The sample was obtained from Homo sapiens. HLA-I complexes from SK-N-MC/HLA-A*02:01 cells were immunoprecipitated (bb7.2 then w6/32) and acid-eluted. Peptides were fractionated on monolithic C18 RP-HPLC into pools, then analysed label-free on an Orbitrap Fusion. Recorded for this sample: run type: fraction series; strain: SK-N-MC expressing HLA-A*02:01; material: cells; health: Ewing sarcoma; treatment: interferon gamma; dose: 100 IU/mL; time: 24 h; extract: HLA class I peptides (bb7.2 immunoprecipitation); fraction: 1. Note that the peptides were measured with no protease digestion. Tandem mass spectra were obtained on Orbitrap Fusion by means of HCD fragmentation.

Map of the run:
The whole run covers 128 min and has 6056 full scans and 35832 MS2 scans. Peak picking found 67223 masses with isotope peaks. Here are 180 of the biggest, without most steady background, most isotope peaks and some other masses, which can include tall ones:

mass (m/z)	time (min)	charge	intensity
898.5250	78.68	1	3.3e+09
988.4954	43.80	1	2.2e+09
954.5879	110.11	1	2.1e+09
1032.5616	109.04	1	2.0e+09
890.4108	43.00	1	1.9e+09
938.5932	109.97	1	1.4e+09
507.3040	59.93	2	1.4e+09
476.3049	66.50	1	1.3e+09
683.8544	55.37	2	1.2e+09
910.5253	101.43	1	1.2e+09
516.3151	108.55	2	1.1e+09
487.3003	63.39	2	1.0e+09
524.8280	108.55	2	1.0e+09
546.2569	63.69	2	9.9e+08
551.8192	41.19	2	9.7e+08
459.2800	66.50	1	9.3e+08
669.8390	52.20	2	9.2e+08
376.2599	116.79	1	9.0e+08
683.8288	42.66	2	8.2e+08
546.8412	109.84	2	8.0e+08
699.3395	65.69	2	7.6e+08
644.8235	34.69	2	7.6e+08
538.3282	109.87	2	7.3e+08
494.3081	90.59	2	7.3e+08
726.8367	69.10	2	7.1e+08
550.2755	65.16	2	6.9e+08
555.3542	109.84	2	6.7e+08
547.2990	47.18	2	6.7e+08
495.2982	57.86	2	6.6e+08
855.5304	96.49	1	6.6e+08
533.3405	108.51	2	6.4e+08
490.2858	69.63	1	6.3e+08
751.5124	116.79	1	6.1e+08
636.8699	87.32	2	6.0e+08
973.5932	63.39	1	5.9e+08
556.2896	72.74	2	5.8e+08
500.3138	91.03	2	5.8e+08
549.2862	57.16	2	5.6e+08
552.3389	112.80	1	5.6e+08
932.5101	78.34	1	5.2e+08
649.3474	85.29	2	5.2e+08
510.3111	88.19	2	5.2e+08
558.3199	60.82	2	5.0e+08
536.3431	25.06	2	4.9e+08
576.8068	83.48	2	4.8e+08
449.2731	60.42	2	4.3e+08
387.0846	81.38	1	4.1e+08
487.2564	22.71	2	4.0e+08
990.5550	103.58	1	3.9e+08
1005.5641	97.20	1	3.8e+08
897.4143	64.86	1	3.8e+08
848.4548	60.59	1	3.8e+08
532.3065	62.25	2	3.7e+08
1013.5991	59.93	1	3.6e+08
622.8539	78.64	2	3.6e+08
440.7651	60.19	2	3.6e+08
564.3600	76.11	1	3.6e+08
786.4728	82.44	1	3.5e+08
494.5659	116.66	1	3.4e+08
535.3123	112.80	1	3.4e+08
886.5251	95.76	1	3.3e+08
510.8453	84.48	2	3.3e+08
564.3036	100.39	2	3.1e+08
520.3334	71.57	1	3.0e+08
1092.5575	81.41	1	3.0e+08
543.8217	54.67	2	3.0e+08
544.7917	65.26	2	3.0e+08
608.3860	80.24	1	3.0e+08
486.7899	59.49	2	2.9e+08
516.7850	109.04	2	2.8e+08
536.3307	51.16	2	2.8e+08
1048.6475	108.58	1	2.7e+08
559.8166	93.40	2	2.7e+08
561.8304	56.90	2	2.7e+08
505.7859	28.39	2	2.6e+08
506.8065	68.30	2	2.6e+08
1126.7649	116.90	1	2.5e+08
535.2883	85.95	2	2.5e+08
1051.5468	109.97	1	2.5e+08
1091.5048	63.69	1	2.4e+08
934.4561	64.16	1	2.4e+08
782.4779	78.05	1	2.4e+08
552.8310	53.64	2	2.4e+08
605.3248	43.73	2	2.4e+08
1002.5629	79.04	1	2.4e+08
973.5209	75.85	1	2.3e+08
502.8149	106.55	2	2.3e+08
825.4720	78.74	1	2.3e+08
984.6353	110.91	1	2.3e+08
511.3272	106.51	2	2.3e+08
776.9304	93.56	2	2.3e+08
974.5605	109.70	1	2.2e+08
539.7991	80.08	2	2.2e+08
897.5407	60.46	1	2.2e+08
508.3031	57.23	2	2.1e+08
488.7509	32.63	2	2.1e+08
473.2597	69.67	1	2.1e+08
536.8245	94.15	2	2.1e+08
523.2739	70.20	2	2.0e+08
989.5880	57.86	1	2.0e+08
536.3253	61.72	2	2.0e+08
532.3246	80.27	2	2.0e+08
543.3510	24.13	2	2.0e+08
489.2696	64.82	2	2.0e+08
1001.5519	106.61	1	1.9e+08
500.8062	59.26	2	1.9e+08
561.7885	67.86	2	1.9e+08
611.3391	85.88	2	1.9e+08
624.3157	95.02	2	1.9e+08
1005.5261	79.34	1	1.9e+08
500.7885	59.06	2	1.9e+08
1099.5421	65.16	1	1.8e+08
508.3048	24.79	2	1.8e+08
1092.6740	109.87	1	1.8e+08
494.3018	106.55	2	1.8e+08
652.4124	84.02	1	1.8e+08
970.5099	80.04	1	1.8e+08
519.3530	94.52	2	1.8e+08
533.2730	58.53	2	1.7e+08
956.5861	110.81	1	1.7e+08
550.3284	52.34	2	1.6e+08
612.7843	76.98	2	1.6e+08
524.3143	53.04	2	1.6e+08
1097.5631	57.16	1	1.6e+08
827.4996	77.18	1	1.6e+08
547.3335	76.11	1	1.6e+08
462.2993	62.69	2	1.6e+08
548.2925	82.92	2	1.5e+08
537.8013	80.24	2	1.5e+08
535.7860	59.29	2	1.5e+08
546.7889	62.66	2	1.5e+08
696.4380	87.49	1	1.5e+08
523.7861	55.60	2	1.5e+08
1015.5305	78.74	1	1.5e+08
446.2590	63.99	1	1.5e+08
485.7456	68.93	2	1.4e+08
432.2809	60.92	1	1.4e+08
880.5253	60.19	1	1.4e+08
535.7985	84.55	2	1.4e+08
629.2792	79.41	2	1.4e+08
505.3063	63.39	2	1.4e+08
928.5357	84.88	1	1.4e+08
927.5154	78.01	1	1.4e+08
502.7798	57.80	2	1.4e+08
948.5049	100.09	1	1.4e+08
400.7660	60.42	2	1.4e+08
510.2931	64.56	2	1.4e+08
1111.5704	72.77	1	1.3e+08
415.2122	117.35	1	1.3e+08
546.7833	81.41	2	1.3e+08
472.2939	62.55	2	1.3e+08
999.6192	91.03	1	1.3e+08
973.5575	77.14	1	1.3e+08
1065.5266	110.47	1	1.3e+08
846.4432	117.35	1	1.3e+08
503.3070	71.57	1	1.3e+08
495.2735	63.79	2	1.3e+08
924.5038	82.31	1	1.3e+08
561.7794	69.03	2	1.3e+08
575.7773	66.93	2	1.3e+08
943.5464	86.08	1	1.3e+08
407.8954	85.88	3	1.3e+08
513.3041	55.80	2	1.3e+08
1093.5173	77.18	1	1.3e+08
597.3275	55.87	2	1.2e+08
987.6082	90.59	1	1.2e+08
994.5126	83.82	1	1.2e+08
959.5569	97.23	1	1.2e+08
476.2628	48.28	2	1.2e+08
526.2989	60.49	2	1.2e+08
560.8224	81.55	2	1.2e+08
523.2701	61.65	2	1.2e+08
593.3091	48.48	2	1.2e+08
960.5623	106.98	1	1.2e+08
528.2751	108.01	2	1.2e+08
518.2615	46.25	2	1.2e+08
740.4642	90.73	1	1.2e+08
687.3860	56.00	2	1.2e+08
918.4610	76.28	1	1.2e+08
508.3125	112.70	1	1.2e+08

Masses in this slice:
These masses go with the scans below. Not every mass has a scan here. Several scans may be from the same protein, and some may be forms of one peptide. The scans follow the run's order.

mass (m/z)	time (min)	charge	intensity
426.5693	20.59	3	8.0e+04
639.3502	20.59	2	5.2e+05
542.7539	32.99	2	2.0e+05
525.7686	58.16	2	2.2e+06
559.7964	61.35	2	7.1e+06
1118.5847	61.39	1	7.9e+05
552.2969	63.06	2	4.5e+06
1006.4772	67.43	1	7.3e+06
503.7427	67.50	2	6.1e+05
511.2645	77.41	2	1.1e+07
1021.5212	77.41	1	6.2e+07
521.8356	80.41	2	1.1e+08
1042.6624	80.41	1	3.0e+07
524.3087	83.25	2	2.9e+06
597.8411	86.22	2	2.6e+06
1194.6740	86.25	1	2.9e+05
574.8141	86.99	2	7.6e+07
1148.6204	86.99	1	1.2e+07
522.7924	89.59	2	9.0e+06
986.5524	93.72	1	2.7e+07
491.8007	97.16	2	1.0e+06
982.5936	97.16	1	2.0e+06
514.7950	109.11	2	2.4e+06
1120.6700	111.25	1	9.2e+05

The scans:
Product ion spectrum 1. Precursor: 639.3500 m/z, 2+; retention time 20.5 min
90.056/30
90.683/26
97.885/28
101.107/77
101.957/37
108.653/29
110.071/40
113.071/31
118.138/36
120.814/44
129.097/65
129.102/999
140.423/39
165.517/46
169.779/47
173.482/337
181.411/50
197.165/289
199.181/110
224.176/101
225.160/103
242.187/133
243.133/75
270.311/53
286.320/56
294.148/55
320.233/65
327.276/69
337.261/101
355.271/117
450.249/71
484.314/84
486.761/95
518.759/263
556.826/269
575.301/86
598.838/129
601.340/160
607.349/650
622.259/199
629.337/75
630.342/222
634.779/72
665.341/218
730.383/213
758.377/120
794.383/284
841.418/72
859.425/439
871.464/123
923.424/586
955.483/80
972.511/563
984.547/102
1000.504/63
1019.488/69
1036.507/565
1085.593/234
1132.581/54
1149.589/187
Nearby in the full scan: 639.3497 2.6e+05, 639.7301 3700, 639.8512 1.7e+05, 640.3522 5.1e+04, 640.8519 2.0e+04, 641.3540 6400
Proposed peptides:
  KLIEESQRKM[+15.9949] - confident, 99%
Protein: Pinin (PNN, Q9H307)
Assignments: y2 (294.148), y3 (450.249), y5 (665.341), y6 (794.383), y7 (923.424), y8 (1036.507), y8++ (518.759), y9 (1149.589), y9++ (575.301), b2 (242.187), b3 (355.271), b4 (484.314), b8 (984.547), b9++ (556.826), y5-CH4SO (601.340), y6-CH4SO (730.383), y7-CH4SO (859.425), y8-CH4SO (972.511), y8-NH3 (1019.488), y8-CH4SO++ (486.761), y9-CH4SO (1085.593), b2-H2O (224.176), b2-NH3 (225.160), b3-H2O (337.261), a1 (101.107), a3 (327.276), precursor-CH4SO++ (607.349), precursor-H2O++ (630.342)

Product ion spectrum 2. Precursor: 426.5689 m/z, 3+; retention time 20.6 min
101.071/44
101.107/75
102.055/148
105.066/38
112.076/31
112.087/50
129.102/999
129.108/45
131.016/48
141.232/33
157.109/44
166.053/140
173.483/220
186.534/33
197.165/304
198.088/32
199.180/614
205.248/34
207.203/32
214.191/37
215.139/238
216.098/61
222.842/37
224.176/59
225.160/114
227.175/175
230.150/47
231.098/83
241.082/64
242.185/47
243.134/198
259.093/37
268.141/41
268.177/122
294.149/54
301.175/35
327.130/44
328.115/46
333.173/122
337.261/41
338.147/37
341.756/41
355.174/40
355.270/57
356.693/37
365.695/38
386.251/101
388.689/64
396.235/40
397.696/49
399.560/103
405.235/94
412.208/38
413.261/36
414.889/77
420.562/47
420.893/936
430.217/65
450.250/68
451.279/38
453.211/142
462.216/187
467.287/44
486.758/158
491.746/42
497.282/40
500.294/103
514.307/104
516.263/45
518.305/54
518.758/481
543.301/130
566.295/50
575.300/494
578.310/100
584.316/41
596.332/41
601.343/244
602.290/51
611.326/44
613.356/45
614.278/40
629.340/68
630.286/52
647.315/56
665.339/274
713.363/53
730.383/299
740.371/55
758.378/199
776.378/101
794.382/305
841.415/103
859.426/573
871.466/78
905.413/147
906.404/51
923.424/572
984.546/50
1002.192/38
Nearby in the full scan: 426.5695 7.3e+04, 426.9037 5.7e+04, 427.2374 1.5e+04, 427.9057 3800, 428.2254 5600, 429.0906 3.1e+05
Same neutral mass as scan 1, in a different charge state and at about the same time. The peaks in common include scan 1's b8, y2, y3, y5, y6, y7, y8++ and y9++.
Proposed peptides:
  KLIEESQRKM[+15.9949] - confident, 99%
Protein: Pinin (PNN, Q9H307)
Assignments: y1 (166.053), y2 (294.149), y3 (450.250), y4 (578.310), y5 (665.339), y5++ (333.173), y6 (794.382), y6++ (397.696), y7 (923.424), y7++ (462.216), y8++ (518.758), y9++ (575.300), b2 (242.185), b3 (355.270), b5 (613.356), b8 (984.546), y2-CH4SO (230.150), y3-CH4SO (386.251), y4-CH4SO (514.307), y5-CH4SO (601.343), y5-CH4SO++ (301.175), y6-CH4SO (730.383), y6-H2O (776.378), y6-CH4SO++ (365.695), y6-H2O++ (388.689), y7-CH4SO (859.426), y7-H2O (905.413), y7-NH3 (906.404), y7-CH4SO++ (430.217), y7-H2O++ (453.211), y8-CH4SO++ (486.758), y9-CH4SO++ (543.301), y9-H2O++ (566.295), b2-H2O (224.176), b2-NH3 (225.160), b3-H2O (337.261), b4-NH3 (467.287), b5-NH3 (596.332), a1 (101.107), a2 (214.191), precursor-CH4SO+++ (405.235), precursor-H2O+++ (420.562), precursor-NH3+++ (420.893), int SQ-H2O (198.088), int LI-CO (199.180), int IE-CO (215.139), int SQ (216.098), int LI (227.175), int EE-CO (231.098), int EE-H2O (241.082), int IE (243.134), int EE (259.093), int QRK (413.261), int SQRK (500.294), Q immonium (101.071), E immonium (102.055), R-NH3 immonium (112.087)

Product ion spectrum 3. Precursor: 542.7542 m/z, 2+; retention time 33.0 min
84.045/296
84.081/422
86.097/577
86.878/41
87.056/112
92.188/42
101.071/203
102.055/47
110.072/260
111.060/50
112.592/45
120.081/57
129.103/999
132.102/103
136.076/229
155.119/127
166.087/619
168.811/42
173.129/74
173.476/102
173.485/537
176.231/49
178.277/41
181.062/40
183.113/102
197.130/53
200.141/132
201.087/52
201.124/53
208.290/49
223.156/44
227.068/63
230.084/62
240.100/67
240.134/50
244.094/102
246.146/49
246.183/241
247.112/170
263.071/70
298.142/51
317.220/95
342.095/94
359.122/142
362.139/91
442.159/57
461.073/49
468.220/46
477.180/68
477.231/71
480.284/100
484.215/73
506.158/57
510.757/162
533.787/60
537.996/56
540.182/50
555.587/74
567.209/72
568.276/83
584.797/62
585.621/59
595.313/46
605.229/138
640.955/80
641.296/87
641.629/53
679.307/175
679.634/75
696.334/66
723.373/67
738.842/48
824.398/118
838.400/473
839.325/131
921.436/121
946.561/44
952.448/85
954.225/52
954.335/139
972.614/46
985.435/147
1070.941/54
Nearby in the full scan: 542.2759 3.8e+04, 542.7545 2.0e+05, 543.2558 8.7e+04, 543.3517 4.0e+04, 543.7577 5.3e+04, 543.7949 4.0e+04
Proposed peptides:
  VM[+15.9949]DQDYAKV - confident, 99%
Protein: ER membrane protein complex subunit 1 (EMC1, Q8N766)
Assignments: y2 (246.183), y3 (317.220), y4 (480.284), y5 (595.313), y6 (723.373), y7 (838.400), y8 (985.435), b2 (247.112), b3 (362.139), b5 (605.229), b7 (839.325), b8++ (484.215), y8-CH4SO (921.436), b2-CH4SO (183.113), b3-CH4SO (298.142), precursor-CH4SO++ (510.757), Q-NH3 immonium (84.045), K-NH3 immonium (84.081), Q immonium (101.071), Y immonium (136.076)

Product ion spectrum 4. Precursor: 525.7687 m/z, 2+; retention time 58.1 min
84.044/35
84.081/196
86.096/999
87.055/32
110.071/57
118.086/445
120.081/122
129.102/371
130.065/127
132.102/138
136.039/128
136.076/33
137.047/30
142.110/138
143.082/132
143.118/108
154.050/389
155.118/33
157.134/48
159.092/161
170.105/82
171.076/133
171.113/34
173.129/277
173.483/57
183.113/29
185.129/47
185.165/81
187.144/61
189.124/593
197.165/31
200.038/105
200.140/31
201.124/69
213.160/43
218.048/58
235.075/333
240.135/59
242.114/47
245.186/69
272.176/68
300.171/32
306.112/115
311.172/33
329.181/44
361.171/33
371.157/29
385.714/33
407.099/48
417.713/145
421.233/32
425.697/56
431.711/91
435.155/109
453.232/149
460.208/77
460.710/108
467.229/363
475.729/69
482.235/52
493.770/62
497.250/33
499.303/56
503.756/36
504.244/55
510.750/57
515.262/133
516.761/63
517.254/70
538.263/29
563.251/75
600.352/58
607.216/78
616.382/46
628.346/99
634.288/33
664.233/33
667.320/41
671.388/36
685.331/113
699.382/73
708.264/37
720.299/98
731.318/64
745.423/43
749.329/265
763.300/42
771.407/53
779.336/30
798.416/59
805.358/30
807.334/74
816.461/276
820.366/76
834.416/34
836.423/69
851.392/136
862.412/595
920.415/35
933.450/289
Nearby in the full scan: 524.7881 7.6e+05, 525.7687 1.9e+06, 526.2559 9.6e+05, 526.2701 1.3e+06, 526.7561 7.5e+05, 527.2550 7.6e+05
Proposed peptides:
  SM[+15.9949]AEKWIAV - confident, 99%
Protein: Probable E3 ubiquitin-protein ligase HERC6 (HERC6, Q8IVU3)
Assignments: y1 (118.086), y2 (189.124), y5 (616.382), y6 (745.423), y7 (816.461), b2 (235.075), b3 (306.112), b4 (435.155), b5 (563.251), b6 (749.329), b7 (862.412), b7++ (431.711), b8 (933.450), b8++ (467.229), y2-H2O (171.113), b2-CH4SO (171.076), b3-CH4SO (242.114), b4-CH4SO (371.157), b6-CH4SO (685.331), b6-H2O (731.318), b7-CH4SO (798.416), a7 (834.416), precursor-CH4SO++ (493.770), precursor-H2O++ (516.761), precursor-NH3++ (517.254), int IA-CO (157.134), int IA (185.129), int WI-CO (272.176), int WI (300.171), int AEK-H2O (311.172), int AEK (329.181), int KWIA (499.303), int AEKW (515.262), E-H2O immonium (84.044), K-NH3 immonium (84.081), L/I immonium (86.096), W immonium (159.092)

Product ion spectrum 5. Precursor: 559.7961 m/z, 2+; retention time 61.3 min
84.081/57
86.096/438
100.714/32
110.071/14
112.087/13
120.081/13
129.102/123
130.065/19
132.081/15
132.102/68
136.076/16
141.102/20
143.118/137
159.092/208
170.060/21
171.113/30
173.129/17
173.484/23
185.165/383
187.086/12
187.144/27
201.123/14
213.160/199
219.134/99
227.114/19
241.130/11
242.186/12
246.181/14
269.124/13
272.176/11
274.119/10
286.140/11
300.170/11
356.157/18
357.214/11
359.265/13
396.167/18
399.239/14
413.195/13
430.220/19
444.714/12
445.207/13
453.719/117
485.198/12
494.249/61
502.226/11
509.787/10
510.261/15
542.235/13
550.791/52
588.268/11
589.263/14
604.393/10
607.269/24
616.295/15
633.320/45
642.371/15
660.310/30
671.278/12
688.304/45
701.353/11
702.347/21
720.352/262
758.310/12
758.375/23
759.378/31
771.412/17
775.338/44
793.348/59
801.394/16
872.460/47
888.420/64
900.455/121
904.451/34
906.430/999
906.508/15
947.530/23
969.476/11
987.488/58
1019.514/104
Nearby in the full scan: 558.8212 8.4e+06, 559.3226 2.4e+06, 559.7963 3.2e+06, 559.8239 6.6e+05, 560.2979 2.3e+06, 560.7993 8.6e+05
Proposed peptides:
  VLWSREESL - confident, 99%
Protein: ER membrane protein complex subunit 1 (EMC1, Q8N766)
Assignments: y1 (132.102), y2 (219.134), y5 (633.320), y6 (720.352), y7 (906.430), y7++ (453.719), y8 (1019.514), y8++ (510.261), b2 (213.160), b3 (399.239), b5 (642.371), b6 (771.412), b7 (900.455), b8 (987.488), b8++ (494.249), y2-H2O (201.123), y5-NH3 (616.295), y6-H2O (702.347), y7-H2O (888.420), y7-H2O++ (444.714), y7-NH3++ (445.207), b8-H2O (969.476), a2 (185.165), a7 (872.460), precursor-H2O++ (550.791), int LW-CO (272.176), int WS (274.119), int LW (300.170), int WSR (430.220), int SREE (502.226), L/I immonium (86.096), R-NH3 immonium (112.087), W immonium (159.092)

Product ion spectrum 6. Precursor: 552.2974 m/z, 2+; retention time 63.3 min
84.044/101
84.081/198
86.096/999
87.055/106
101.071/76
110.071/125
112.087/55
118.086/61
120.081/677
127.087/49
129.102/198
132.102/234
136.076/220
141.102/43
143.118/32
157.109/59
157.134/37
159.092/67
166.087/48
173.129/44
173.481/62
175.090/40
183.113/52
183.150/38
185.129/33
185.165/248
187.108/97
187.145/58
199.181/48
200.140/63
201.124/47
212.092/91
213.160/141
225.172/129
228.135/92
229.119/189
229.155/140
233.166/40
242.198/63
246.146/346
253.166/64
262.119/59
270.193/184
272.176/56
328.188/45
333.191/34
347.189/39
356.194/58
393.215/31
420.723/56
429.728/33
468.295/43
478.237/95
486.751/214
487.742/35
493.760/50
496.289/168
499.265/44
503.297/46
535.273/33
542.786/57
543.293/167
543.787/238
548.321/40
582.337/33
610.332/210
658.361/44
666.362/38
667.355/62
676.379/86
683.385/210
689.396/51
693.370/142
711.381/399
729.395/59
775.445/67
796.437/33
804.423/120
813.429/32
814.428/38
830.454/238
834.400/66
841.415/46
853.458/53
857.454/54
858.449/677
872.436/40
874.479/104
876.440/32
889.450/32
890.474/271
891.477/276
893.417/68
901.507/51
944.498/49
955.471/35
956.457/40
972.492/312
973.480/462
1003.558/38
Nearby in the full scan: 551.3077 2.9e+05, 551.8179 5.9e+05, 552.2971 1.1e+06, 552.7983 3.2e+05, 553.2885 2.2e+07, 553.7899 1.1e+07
Proposed peptides:
  RLPENTFNI - confident, 99%
Protein: Probable E3 ubiquitin-protein ligase HERC6 (HERC6, Q8IVU3)
Assignments: y1 (132.102), y2 (246.146), y3 (393.215), y7 (834.400), b2 (270.193), b4 (496.289), b5 (610.332), b6 (711.381), b6++ (356.194), b7 (858.449), b7++ (429.728), b8 (972.492), b8++ (486.751), y2-H2O (228.135), y2-NH3 (229.119), b2-NH3 (253.166), b6-H2O (693.370), b6-H2O++ (347.189), b7-NH3 (841.415), b7-H2O++ (420.723), b8-NH3 (955.471), b8-NH3++ (478.237), a2 (242.198), a4 (468.295), a5 (582.337), a6 (683.385), a7 (830.454), a8 (944.498), precursor-H2O++ (543.293), precursor-NH3++ (543.787), int FN (262.119), E-H2O immonium (84.044), L/I immonium (86.096), N immonium (87.055), R-NH3 immonium (112.087), F immonium (120.081)

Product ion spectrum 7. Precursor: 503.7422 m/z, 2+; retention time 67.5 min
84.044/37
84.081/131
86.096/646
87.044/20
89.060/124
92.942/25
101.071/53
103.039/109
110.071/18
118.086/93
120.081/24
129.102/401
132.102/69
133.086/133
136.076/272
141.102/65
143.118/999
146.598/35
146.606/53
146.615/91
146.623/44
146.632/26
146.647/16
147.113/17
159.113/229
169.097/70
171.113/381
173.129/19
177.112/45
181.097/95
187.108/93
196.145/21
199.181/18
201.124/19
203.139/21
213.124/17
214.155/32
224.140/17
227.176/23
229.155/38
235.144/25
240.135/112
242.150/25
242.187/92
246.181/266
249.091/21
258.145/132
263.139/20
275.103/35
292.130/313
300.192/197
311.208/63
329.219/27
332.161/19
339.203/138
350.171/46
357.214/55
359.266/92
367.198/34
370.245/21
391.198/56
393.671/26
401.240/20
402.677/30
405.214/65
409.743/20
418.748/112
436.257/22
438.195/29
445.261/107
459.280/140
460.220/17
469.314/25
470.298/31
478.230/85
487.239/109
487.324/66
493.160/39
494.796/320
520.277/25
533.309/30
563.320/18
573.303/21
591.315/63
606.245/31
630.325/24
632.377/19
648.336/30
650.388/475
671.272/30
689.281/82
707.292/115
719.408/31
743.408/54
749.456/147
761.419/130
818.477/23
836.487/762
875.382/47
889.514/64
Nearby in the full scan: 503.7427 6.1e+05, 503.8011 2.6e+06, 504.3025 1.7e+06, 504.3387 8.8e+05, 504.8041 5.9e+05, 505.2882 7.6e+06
Proposed peptides:
  TM[+15.9949]EDLTPAL - fairly confident, 90%
Protein: Transcription initiation factor TFIID subunit 10 (TAF10, Q12962)
Assignments: y1 (132.102), y2 (203.139), y3 (300.192), y4 (401.240), b2 (249.091), b4 (493.160), b5 (606.245), b6 (707.292), b8 (875.382), b6-H2O (689.281), E-H2O immonium (84.044), L/I immonium (86.096)
Apparently also in the isolation window: GLSVYQIKV (2+, m/z 503.80): y1 (118.086), b2 (171.113), y2 (246.181), b3 (258.145), b4 (357.214), y3 (359.266), y4 (487.324), b5 (520.277), b6 (648.336), y5 (650.388), y6 (749.456), b7 (761.419), y7 (836.487), b8 (889.514)

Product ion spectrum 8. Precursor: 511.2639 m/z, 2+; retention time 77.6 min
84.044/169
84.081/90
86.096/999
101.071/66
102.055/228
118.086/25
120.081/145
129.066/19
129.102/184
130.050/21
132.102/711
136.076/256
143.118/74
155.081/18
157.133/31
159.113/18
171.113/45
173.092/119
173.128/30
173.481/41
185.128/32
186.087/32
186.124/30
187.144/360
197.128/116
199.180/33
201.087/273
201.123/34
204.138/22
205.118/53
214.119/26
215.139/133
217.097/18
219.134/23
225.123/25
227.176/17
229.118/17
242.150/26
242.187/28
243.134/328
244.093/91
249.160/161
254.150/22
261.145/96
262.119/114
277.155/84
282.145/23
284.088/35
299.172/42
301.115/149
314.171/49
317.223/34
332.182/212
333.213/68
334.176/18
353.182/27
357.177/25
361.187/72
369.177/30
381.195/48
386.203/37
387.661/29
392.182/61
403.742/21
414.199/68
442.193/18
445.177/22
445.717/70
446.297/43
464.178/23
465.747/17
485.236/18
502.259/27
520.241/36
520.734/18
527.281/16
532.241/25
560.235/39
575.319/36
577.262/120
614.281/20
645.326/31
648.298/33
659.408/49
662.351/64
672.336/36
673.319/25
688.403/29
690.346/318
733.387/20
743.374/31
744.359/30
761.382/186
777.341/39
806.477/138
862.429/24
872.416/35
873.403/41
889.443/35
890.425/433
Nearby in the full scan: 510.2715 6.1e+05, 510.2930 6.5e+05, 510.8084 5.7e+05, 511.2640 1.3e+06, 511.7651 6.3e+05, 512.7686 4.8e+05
Proposed peptides:
  YIDQGIAEL - confident, 99%
Protein: RuvB-like 1 (RUVBL1, Q9Y265)
Assignments: y1 (132.102), y2 (261.145), y3 (332.182), b2 (277.155), b3 (392.182), b4 (520.241), b5 (577.262), b6 (690.346), b7 (761.382), b8 (890.425), y2-H2O (243.134), y3-H2O (314.171), b5-NH3 (560.235), b6-H2O (672.336), b6-NH3 (673.319), b7-H2O (743.374), b7-NH3 (744.359), b8-H2O (872.416), b8-NH3 (873.403), a2 (249.160), a6 (662.351), a7 (733.387), a8 (862.429), precursor-H2O++ (502.259), int GI-CO (143.118), int IA-CO (157.133), int GI (171.113), int AE-CO (173.092), int IA (185.128), int QG (186.087), int AE (201.087), int ID-CO (201.123), int ID (229.118), int GIA (242.150), int DQ (244.093), int QGI (299.172), int DQG (301.115), int IDQ (357.177), int IDQG (414.199), E-H2O immonium (84.044), L/I immonium (86.096), Q immonium (101.071), E immonium (102.055), Y immonium (136.076)
Apparently also in the isolation window: TLFNVIKSV (2+, m/z 510.81): y1 (118.086), y2 (205.118), b2 (215.139), y3 (333.213), y4 (446.297), b5 (575.319), y6 (659.408), b6 (688.403), y7 (806.477)

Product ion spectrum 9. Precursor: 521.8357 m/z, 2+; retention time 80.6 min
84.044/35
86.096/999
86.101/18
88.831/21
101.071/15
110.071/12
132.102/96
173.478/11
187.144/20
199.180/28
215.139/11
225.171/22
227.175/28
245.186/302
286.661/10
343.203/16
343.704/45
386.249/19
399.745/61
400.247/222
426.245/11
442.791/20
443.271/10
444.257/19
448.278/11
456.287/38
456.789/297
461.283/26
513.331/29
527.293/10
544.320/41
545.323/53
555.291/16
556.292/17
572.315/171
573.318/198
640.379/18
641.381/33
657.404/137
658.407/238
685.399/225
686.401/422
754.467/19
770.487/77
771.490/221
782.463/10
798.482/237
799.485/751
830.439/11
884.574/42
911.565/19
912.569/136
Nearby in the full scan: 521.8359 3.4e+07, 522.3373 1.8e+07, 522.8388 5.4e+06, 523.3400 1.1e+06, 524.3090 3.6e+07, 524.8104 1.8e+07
Proposed peptides:
  RLSSQLILL - confident, 99%
Protein: ER membrane protein complex subunit 1 (EMC1, Q8N766)
Assignments: y1 (132.102), y2 (245.186), b4 (444.257), b5 (572.315), b5++ (286.661), b6 (685.399), b6++ (343.203), b7 (798.482), b7++ (399.745), b8 (911.565), b8++ (456.287), y2-H2O (227.175), b4-H2O (426.245), b5-NH3 (555.291), a5 (544.320), a6 (657.404), a7 (770.487), Q-NH3 immonium (84.044), L/I immonium (86.096), Q immonium (101.071)

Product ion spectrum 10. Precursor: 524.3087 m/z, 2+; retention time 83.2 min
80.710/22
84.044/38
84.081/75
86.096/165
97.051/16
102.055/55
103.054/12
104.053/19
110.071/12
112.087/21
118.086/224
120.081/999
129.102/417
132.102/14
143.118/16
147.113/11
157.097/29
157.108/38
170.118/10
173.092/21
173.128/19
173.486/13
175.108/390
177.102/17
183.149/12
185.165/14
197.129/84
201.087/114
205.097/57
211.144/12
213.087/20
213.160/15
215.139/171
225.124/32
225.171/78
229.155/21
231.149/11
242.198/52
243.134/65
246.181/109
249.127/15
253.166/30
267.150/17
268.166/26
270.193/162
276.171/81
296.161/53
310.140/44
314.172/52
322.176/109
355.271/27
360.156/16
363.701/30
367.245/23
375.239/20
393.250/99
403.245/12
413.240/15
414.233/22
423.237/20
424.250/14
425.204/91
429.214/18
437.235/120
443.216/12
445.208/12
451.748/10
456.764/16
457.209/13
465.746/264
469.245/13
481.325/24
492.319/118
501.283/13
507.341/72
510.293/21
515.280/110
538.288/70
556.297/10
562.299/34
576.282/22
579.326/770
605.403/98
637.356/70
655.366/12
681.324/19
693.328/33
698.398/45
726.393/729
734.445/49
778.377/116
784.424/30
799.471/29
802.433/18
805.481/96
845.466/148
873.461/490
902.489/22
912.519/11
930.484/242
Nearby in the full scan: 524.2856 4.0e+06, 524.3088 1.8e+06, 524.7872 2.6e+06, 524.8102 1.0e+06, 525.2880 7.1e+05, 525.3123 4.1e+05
Proposed peptides:
  ELAEIVFKV - confident, 99%
Protein: Small ribosomal subunit protein uS17m (MRPS17, Q9Y2R5)
Assignments: y1 (118.086), y2 (246.181), y3 (393.250), y4 (492.319), y5 (605.403), y6 (734.445), y7 (805.481), y7++ (403.245), b2 (243.134), b3 (314.172), b4 (443.216), b5 (556.297), b6 (655.366), b7 (802.433), y2-NH3 (229.155), y3-H2O (375.239), b2-H2O (225.124), b3-H2O (296.161), b4-H2O (425.204), b5-H2O (538.288), b6-H2O (637.356), b7-H2O (784.424), b8-H2O (912.519), b8-H2O++ (456.764), a1 (102.055), a2 (215.139), int AEIV (413.240), E-H2O immonium (84.044), K-NH3 immonium (84.081), L/I immonium (86.096), F immonium (120.081)
Apparently also in the isolation window: RLPPDFFGV (2+, m/z 524.29): y2 (175.108), b2 (270.193), y3 (322.176), b3 (367.245), y4 (469.245), b5 (579.326), y6 (681.324), b6 (726.393), y7 (778.377), b7 (873.461), b8 (930.484)

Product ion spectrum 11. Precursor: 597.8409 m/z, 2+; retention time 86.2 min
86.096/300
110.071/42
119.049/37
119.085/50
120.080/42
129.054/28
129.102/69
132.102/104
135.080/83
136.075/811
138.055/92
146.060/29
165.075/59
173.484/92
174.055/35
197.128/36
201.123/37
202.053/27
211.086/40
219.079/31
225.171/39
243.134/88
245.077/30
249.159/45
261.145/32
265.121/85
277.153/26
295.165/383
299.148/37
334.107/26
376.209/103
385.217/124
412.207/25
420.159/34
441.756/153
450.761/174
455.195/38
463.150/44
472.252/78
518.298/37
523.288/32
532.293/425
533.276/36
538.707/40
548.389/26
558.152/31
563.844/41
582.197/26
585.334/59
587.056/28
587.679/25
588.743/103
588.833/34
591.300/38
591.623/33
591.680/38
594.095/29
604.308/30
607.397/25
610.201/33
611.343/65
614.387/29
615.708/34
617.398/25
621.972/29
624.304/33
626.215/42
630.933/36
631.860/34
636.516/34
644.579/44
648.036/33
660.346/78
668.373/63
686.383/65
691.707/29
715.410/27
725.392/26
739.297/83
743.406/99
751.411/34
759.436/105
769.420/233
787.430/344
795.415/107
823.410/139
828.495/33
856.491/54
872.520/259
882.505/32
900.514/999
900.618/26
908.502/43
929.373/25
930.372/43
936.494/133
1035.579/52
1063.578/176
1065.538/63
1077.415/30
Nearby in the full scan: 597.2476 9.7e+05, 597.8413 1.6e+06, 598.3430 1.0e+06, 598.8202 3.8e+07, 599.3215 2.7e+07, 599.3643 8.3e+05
Proposed peptides:
  RLDSLTTLYL - confident, 99%
Protein: Leucine-rich repeat protein SHOC-2 (SHOC2, Q9UQ13)
Assignments: y1 (132.102), y2 (295.165), b3 (385.217), b4 (472.252), b5 (585.334), b6 (686.383), b7 (787.430), b8 (900.514), b8++ (450.761), b9 (1063.578), b9++ (532.293), y2-H2O (277.153), b6-H2O (668.373), b7-H2O (769.420), b8-H2O (882.505), b8-H2O++ (441.756), b9-H2O++ (523.288), a7 (759.436), a8 (872.520), a9 (1035.579), precursor-H2O++ (588.833), int SL (201.123), L/I immonium (86.096), Y immonium (136.075)
Apparently also in the isolation window: RLFENYIEL (2+, m/z 598.82): y2 (261.145), b5 (660.346), b6 (823.410), b7 (936.494), b8 (1065.538)

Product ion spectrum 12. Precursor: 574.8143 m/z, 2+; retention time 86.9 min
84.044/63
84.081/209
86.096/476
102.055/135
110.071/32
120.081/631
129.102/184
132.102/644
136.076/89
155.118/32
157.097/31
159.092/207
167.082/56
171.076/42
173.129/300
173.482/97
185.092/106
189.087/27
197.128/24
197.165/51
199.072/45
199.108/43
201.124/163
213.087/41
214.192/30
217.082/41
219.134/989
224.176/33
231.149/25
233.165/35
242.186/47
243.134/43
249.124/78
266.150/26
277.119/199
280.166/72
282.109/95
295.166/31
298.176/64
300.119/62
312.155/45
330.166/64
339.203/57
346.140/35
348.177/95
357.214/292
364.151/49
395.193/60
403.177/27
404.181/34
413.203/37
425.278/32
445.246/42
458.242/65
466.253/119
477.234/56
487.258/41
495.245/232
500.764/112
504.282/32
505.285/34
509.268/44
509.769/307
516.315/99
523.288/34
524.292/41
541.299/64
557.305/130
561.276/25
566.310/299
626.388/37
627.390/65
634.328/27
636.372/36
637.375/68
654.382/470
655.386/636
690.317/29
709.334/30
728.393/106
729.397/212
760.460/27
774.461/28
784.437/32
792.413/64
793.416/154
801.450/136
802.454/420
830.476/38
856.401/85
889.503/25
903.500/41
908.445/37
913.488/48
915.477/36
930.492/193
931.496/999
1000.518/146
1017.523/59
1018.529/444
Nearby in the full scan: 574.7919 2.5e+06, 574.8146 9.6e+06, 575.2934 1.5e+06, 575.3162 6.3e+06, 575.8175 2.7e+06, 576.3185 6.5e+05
Proposed peptides:
  KLDPSIFESL - confident, 99%
Protein: RuvB-like 1 (RUVBL1, Q9Y265)
Assignments: y1 (132.102), y2 (219.134), y3 (348.177), y4 (495.245), y7 (792.413), b2 (242.186), b3 (357.214), b5 (541.299), b6 (654.382), b7 (801.450), b8 (930.492), b9 (1017.523), b9++ (509.268), y2-H2O (201.124), y3-H2O (330.166), y4-H2O (477.234), b2-H2O (224.176), b3-H2O (339.203), b5-H2O (523.288), b6-H2O (636.372), a2 (214.192), a6 (626.388), int PS-CO (157.097), int PS-H2O (167.082), int PS (185.092), int ES-CO (189.087), int ES-H2O (199.072), int DP (213.087), int ES (217.082), int FE-CO (249.124), int FE (277.119), int PSI-H2O (280.166), int DPS-H2O (282.109), int PSI (298.176), int DPS (300.119), int FES-H2O (346.140), int FES (364.151), int LDPS (413.203), int PSIF (445.246), E-H2O immonium (84.044), K-NH3 immonium (84.081), L/I immonium (86.096), E immonium (102.055), F immonium (120.081)

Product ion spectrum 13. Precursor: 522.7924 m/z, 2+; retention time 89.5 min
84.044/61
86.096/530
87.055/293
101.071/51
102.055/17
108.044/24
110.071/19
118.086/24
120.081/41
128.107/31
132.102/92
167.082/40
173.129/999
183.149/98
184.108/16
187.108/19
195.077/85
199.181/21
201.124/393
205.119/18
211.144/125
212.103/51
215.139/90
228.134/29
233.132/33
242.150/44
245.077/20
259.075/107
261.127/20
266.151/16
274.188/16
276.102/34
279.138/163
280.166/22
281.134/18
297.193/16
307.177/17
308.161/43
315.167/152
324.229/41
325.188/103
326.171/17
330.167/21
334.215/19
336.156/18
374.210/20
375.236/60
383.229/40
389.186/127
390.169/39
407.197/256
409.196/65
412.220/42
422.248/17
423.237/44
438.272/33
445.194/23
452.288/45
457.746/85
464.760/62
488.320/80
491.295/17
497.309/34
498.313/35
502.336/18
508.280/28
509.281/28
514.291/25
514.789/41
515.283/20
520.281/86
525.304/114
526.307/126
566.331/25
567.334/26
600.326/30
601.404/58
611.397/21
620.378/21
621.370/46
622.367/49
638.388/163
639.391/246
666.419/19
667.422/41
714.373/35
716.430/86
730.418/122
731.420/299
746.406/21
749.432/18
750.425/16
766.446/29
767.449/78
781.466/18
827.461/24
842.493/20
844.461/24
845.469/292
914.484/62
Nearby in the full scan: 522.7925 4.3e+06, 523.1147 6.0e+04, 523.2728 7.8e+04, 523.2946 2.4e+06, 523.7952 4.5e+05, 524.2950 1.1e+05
Proposed peptides:
  SLNPLIQM[+15.9949]L - confident, 99%
Protein: Probable E3 ubiquitin-protein ligase HERC6 (HERC6, Q8IVU3)
Assignments: y1 (132.102), y2 (279.138), y3 (407.197), y4 (520.281), y6 (730.418), y7 (844.461), b2 (201.124), b3 (315.167), b4 (412.220), b5 (525.304), b6 (638.388), b7 (766.446), y2-CH4SO (215.139), y2-H2O (261.127), y3-H2O (389.186), y3-NH3 (390.169), y6-CH4SO (666.419), b5-NH3 (508.280), b6-H2O (620.378), a2 (173.129), a5 (497.309), int PL-CO (183.149), int NP-CO (184.108), int PL (211.144), int NP (212.103), int LN (228.134), int IQ (242.150), int QM[+15.9949] (276.102), int PLI (324.229), int LNP (325.188), int LNPL (438.272), int PLIQ (452.288), Q-NH3 immonium (84.044), L/I immonium (86.096), N immonium (87.055), Q immonium (101.071)
Apparently also in the isolation window: SLEDLLTRV (2+, m/z 523.30): y1 (118.086), y2 (274.188), b3 (330.167), y3 (375.236), b4 (445.194), y4 (488.320), y5 (601.404), y6 (716.430), y7 (845.469)

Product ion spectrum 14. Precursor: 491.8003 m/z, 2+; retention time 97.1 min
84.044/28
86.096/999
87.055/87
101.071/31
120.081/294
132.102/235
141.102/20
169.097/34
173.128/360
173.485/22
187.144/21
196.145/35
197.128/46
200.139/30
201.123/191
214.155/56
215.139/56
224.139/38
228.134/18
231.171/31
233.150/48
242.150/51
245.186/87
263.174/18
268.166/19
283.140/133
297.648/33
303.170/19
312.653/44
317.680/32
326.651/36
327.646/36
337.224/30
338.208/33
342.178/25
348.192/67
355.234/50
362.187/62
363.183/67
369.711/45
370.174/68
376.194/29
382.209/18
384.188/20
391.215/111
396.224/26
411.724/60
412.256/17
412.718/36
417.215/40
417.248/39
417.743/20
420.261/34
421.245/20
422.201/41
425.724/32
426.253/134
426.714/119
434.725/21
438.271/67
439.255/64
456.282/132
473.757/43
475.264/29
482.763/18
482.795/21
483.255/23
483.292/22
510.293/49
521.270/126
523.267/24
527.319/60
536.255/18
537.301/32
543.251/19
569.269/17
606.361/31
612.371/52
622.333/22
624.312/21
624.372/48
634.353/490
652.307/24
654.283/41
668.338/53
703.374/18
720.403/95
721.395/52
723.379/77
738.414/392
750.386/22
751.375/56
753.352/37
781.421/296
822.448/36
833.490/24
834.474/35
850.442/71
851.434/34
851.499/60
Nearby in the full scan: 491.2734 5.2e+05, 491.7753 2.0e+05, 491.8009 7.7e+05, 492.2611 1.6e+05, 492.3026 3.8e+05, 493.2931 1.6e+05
Proposed peptides:
  QLLTPANLL - confident, 99%
Protein: RuvB-like 1 (RUVBL1, Q9Y265)
Assignments: y1 (132.102), y2 (245.186), y5 (527.319), b2 (242.150), b3 (355.234), b4 (456.282), b6 (624.372), b7 (738.414), b8 (851.499), y4-H2O (412.256), y5-NH3 (510.293), b2-H2O (224.139), b3-H2O (337.224), b3-NH3 (338.208), b4-H2O (438.271), b4-NH3 (439.255), b6-H2O (606.361), b7-H2O (720.403), b7-NH3 (721.395), b8-H2O (833.490), b8-NH3 (834.474), a1 (101.071), a2 (214.155), precursor-H2O++ (482.795), precursor-NH3++ (483.292), int PAN (283.140), int TPAN (384.188), int PANL (396.224), Q-NH3 immonium (84.044), L/I immonium (86.096), N immonium (87.055)

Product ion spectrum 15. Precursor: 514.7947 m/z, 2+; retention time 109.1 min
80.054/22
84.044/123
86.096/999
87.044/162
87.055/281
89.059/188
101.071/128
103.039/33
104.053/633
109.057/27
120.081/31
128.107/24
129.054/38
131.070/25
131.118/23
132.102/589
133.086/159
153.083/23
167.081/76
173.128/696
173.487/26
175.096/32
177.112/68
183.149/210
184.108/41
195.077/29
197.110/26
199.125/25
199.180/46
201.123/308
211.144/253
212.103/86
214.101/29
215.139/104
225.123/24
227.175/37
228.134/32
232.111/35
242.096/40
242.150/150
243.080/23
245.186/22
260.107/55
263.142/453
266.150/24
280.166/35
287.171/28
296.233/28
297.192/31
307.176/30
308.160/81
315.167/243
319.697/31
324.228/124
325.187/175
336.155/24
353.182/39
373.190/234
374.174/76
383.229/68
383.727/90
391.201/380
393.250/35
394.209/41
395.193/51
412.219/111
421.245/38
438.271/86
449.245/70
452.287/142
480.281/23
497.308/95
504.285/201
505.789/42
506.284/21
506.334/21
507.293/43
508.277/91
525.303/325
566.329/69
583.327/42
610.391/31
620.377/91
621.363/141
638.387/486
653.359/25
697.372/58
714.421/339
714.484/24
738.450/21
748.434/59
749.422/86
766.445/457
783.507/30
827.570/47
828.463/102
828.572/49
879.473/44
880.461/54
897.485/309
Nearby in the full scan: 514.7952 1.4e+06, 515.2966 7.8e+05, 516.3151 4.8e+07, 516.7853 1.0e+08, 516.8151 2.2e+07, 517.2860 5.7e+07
Against scan 13, the neutral mass is about 16.00 Da lighter. The peaks in common include scan 13's b2, b3, b4, b5, b6, b7 and y1. Moved by the same mass: scan 13's y2 to 263.142, y3 to 391.201, y4 to 504.285, y6 to 714.421, y7 to 828.463.
Proposed peptides:
  SLNPLIQML - confident, 99%
Protein: Probable E3 ubiquitin-protein ligase HERC6 (HERC6, Q8IVU3)
Assignments: y1 (132.102), y2 (263.142), y3 (391.201), y4 (504.285), y6 (714.421), y7 (828.463), b2 (201.123), b3 (315.167), b4 (412.219), b5 (525.303), b6 (638.387), b7 (766.445), b8 (897.485), y3-H2O (373.190), y3-NH3 (374.174), b4-H2O (394.209), b4-NH3 (395.193), b5-H2O (507.293), b5-NH3 (508.277), b6-H2O (620.377), b6-NH3 (621.363), b7-H2O (748.434), b7-NH3 (749.422), b8-H2O (879.473), b8-NH3 (880.461), a2 (173.128), a3 (287.171), a5 (497.308), a6 (610.391), a7 (738.450), precursor-H2O++ (505.789), precursor-NH3++ (506.284), int PL-CO (183.149), int NP-CO (184.108), int LI-CO (199.180), int PL (211.144), int NP (212.103), int LI (227.175), int LN (228.134), int QM-CO (232.111), int IQ (242.150), int QM (260.107), int PLI (324.228), int LNP (325.187), int LNPL (438.271), int PLIQ (452.287), int PLIQM (583.327), Q-NH3 immonium (84.044), L/I immonium (86.096), N immonium (87.055), Q immonium (101.071), M immonium (104.053)

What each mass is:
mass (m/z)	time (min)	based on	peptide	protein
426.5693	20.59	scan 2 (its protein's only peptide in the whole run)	KLIEESQRKM[+15.9949]	PNN (rests on one peptide)
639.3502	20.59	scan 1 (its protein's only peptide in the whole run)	KLIEESQRKM[+15.9949]	PNN (rests on one peptide)
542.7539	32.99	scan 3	VM[+15.9949]DQDYAKV	EMC1
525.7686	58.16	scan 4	SM[+15.9949]AEKWIAV	HERC6
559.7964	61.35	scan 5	VLWSREESL	EMC1
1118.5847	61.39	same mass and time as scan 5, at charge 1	VLWSREESL	EMC1
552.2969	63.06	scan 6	RLPENTFNI	HERC6
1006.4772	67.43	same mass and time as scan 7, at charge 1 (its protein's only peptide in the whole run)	TM[+15.9949]EDLTPAL	TAF10 (rests on one peptide)
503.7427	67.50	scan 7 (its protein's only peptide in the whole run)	TM[+15.9949]EDLTPAL	TAF10 (rests on one peptide)
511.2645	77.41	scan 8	YIDQGIAEL	RUVBL1
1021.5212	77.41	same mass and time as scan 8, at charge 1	YIDQGIAEL	RUVBL1
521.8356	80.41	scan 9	RLSSQLILL	EMC1
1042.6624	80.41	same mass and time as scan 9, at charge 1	RLSSQLILL	EMC1
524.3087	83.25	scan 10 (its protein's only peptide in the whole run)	ELAEIVFKV	MRPS17 (rests on one peptide)
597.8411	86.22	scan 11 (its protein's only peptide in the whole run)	RLDSLTTLYL	SHOC2 (rests on one peptide)
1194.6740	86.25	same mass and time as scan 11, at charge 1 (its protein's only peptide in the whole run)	RLDSLTTLYL	SHOC2 (rests on one peptide)
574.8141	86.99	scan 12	KLDPSIFESL	RUVBL1
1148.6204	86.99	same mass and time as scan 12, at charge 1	KLDPSIFESL	RUVBL1
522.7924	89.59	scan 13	SLNPLIQM[+15.9949]L	HERC6
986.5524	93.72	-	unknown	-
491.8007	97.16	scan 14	QLLTPANLL	RUVBL1
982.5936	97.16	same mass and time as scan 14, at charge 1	QLLTPANLL	RUVBL1
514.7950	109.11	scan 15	SLNPLIQML	HERC6
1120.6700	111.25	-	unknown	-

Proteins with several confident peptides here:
- Scans 3, 5 and 9: 3 peptides of ER membrane protein complex subunit 1 (EMC1, Q8N766). These scans cover residues 441-449, 487-495 and 631-639 of its 993 residues.
- Scans 4, 6, 13 and 15: 3 peptides of Probable E3 ubiquitin-protein ligase HERC6 (HERC6, Q8IVU3). These scans cover residues 385-393, 530-538 and 578-586 of its 1022 residues.
- Scans 8, 12 and 14: 3 peptides of RuvB-like 1 (RUVBL1, Q9Y265). These scans cover residues 171-180, 286-294 and 408-416 of its 456 residues.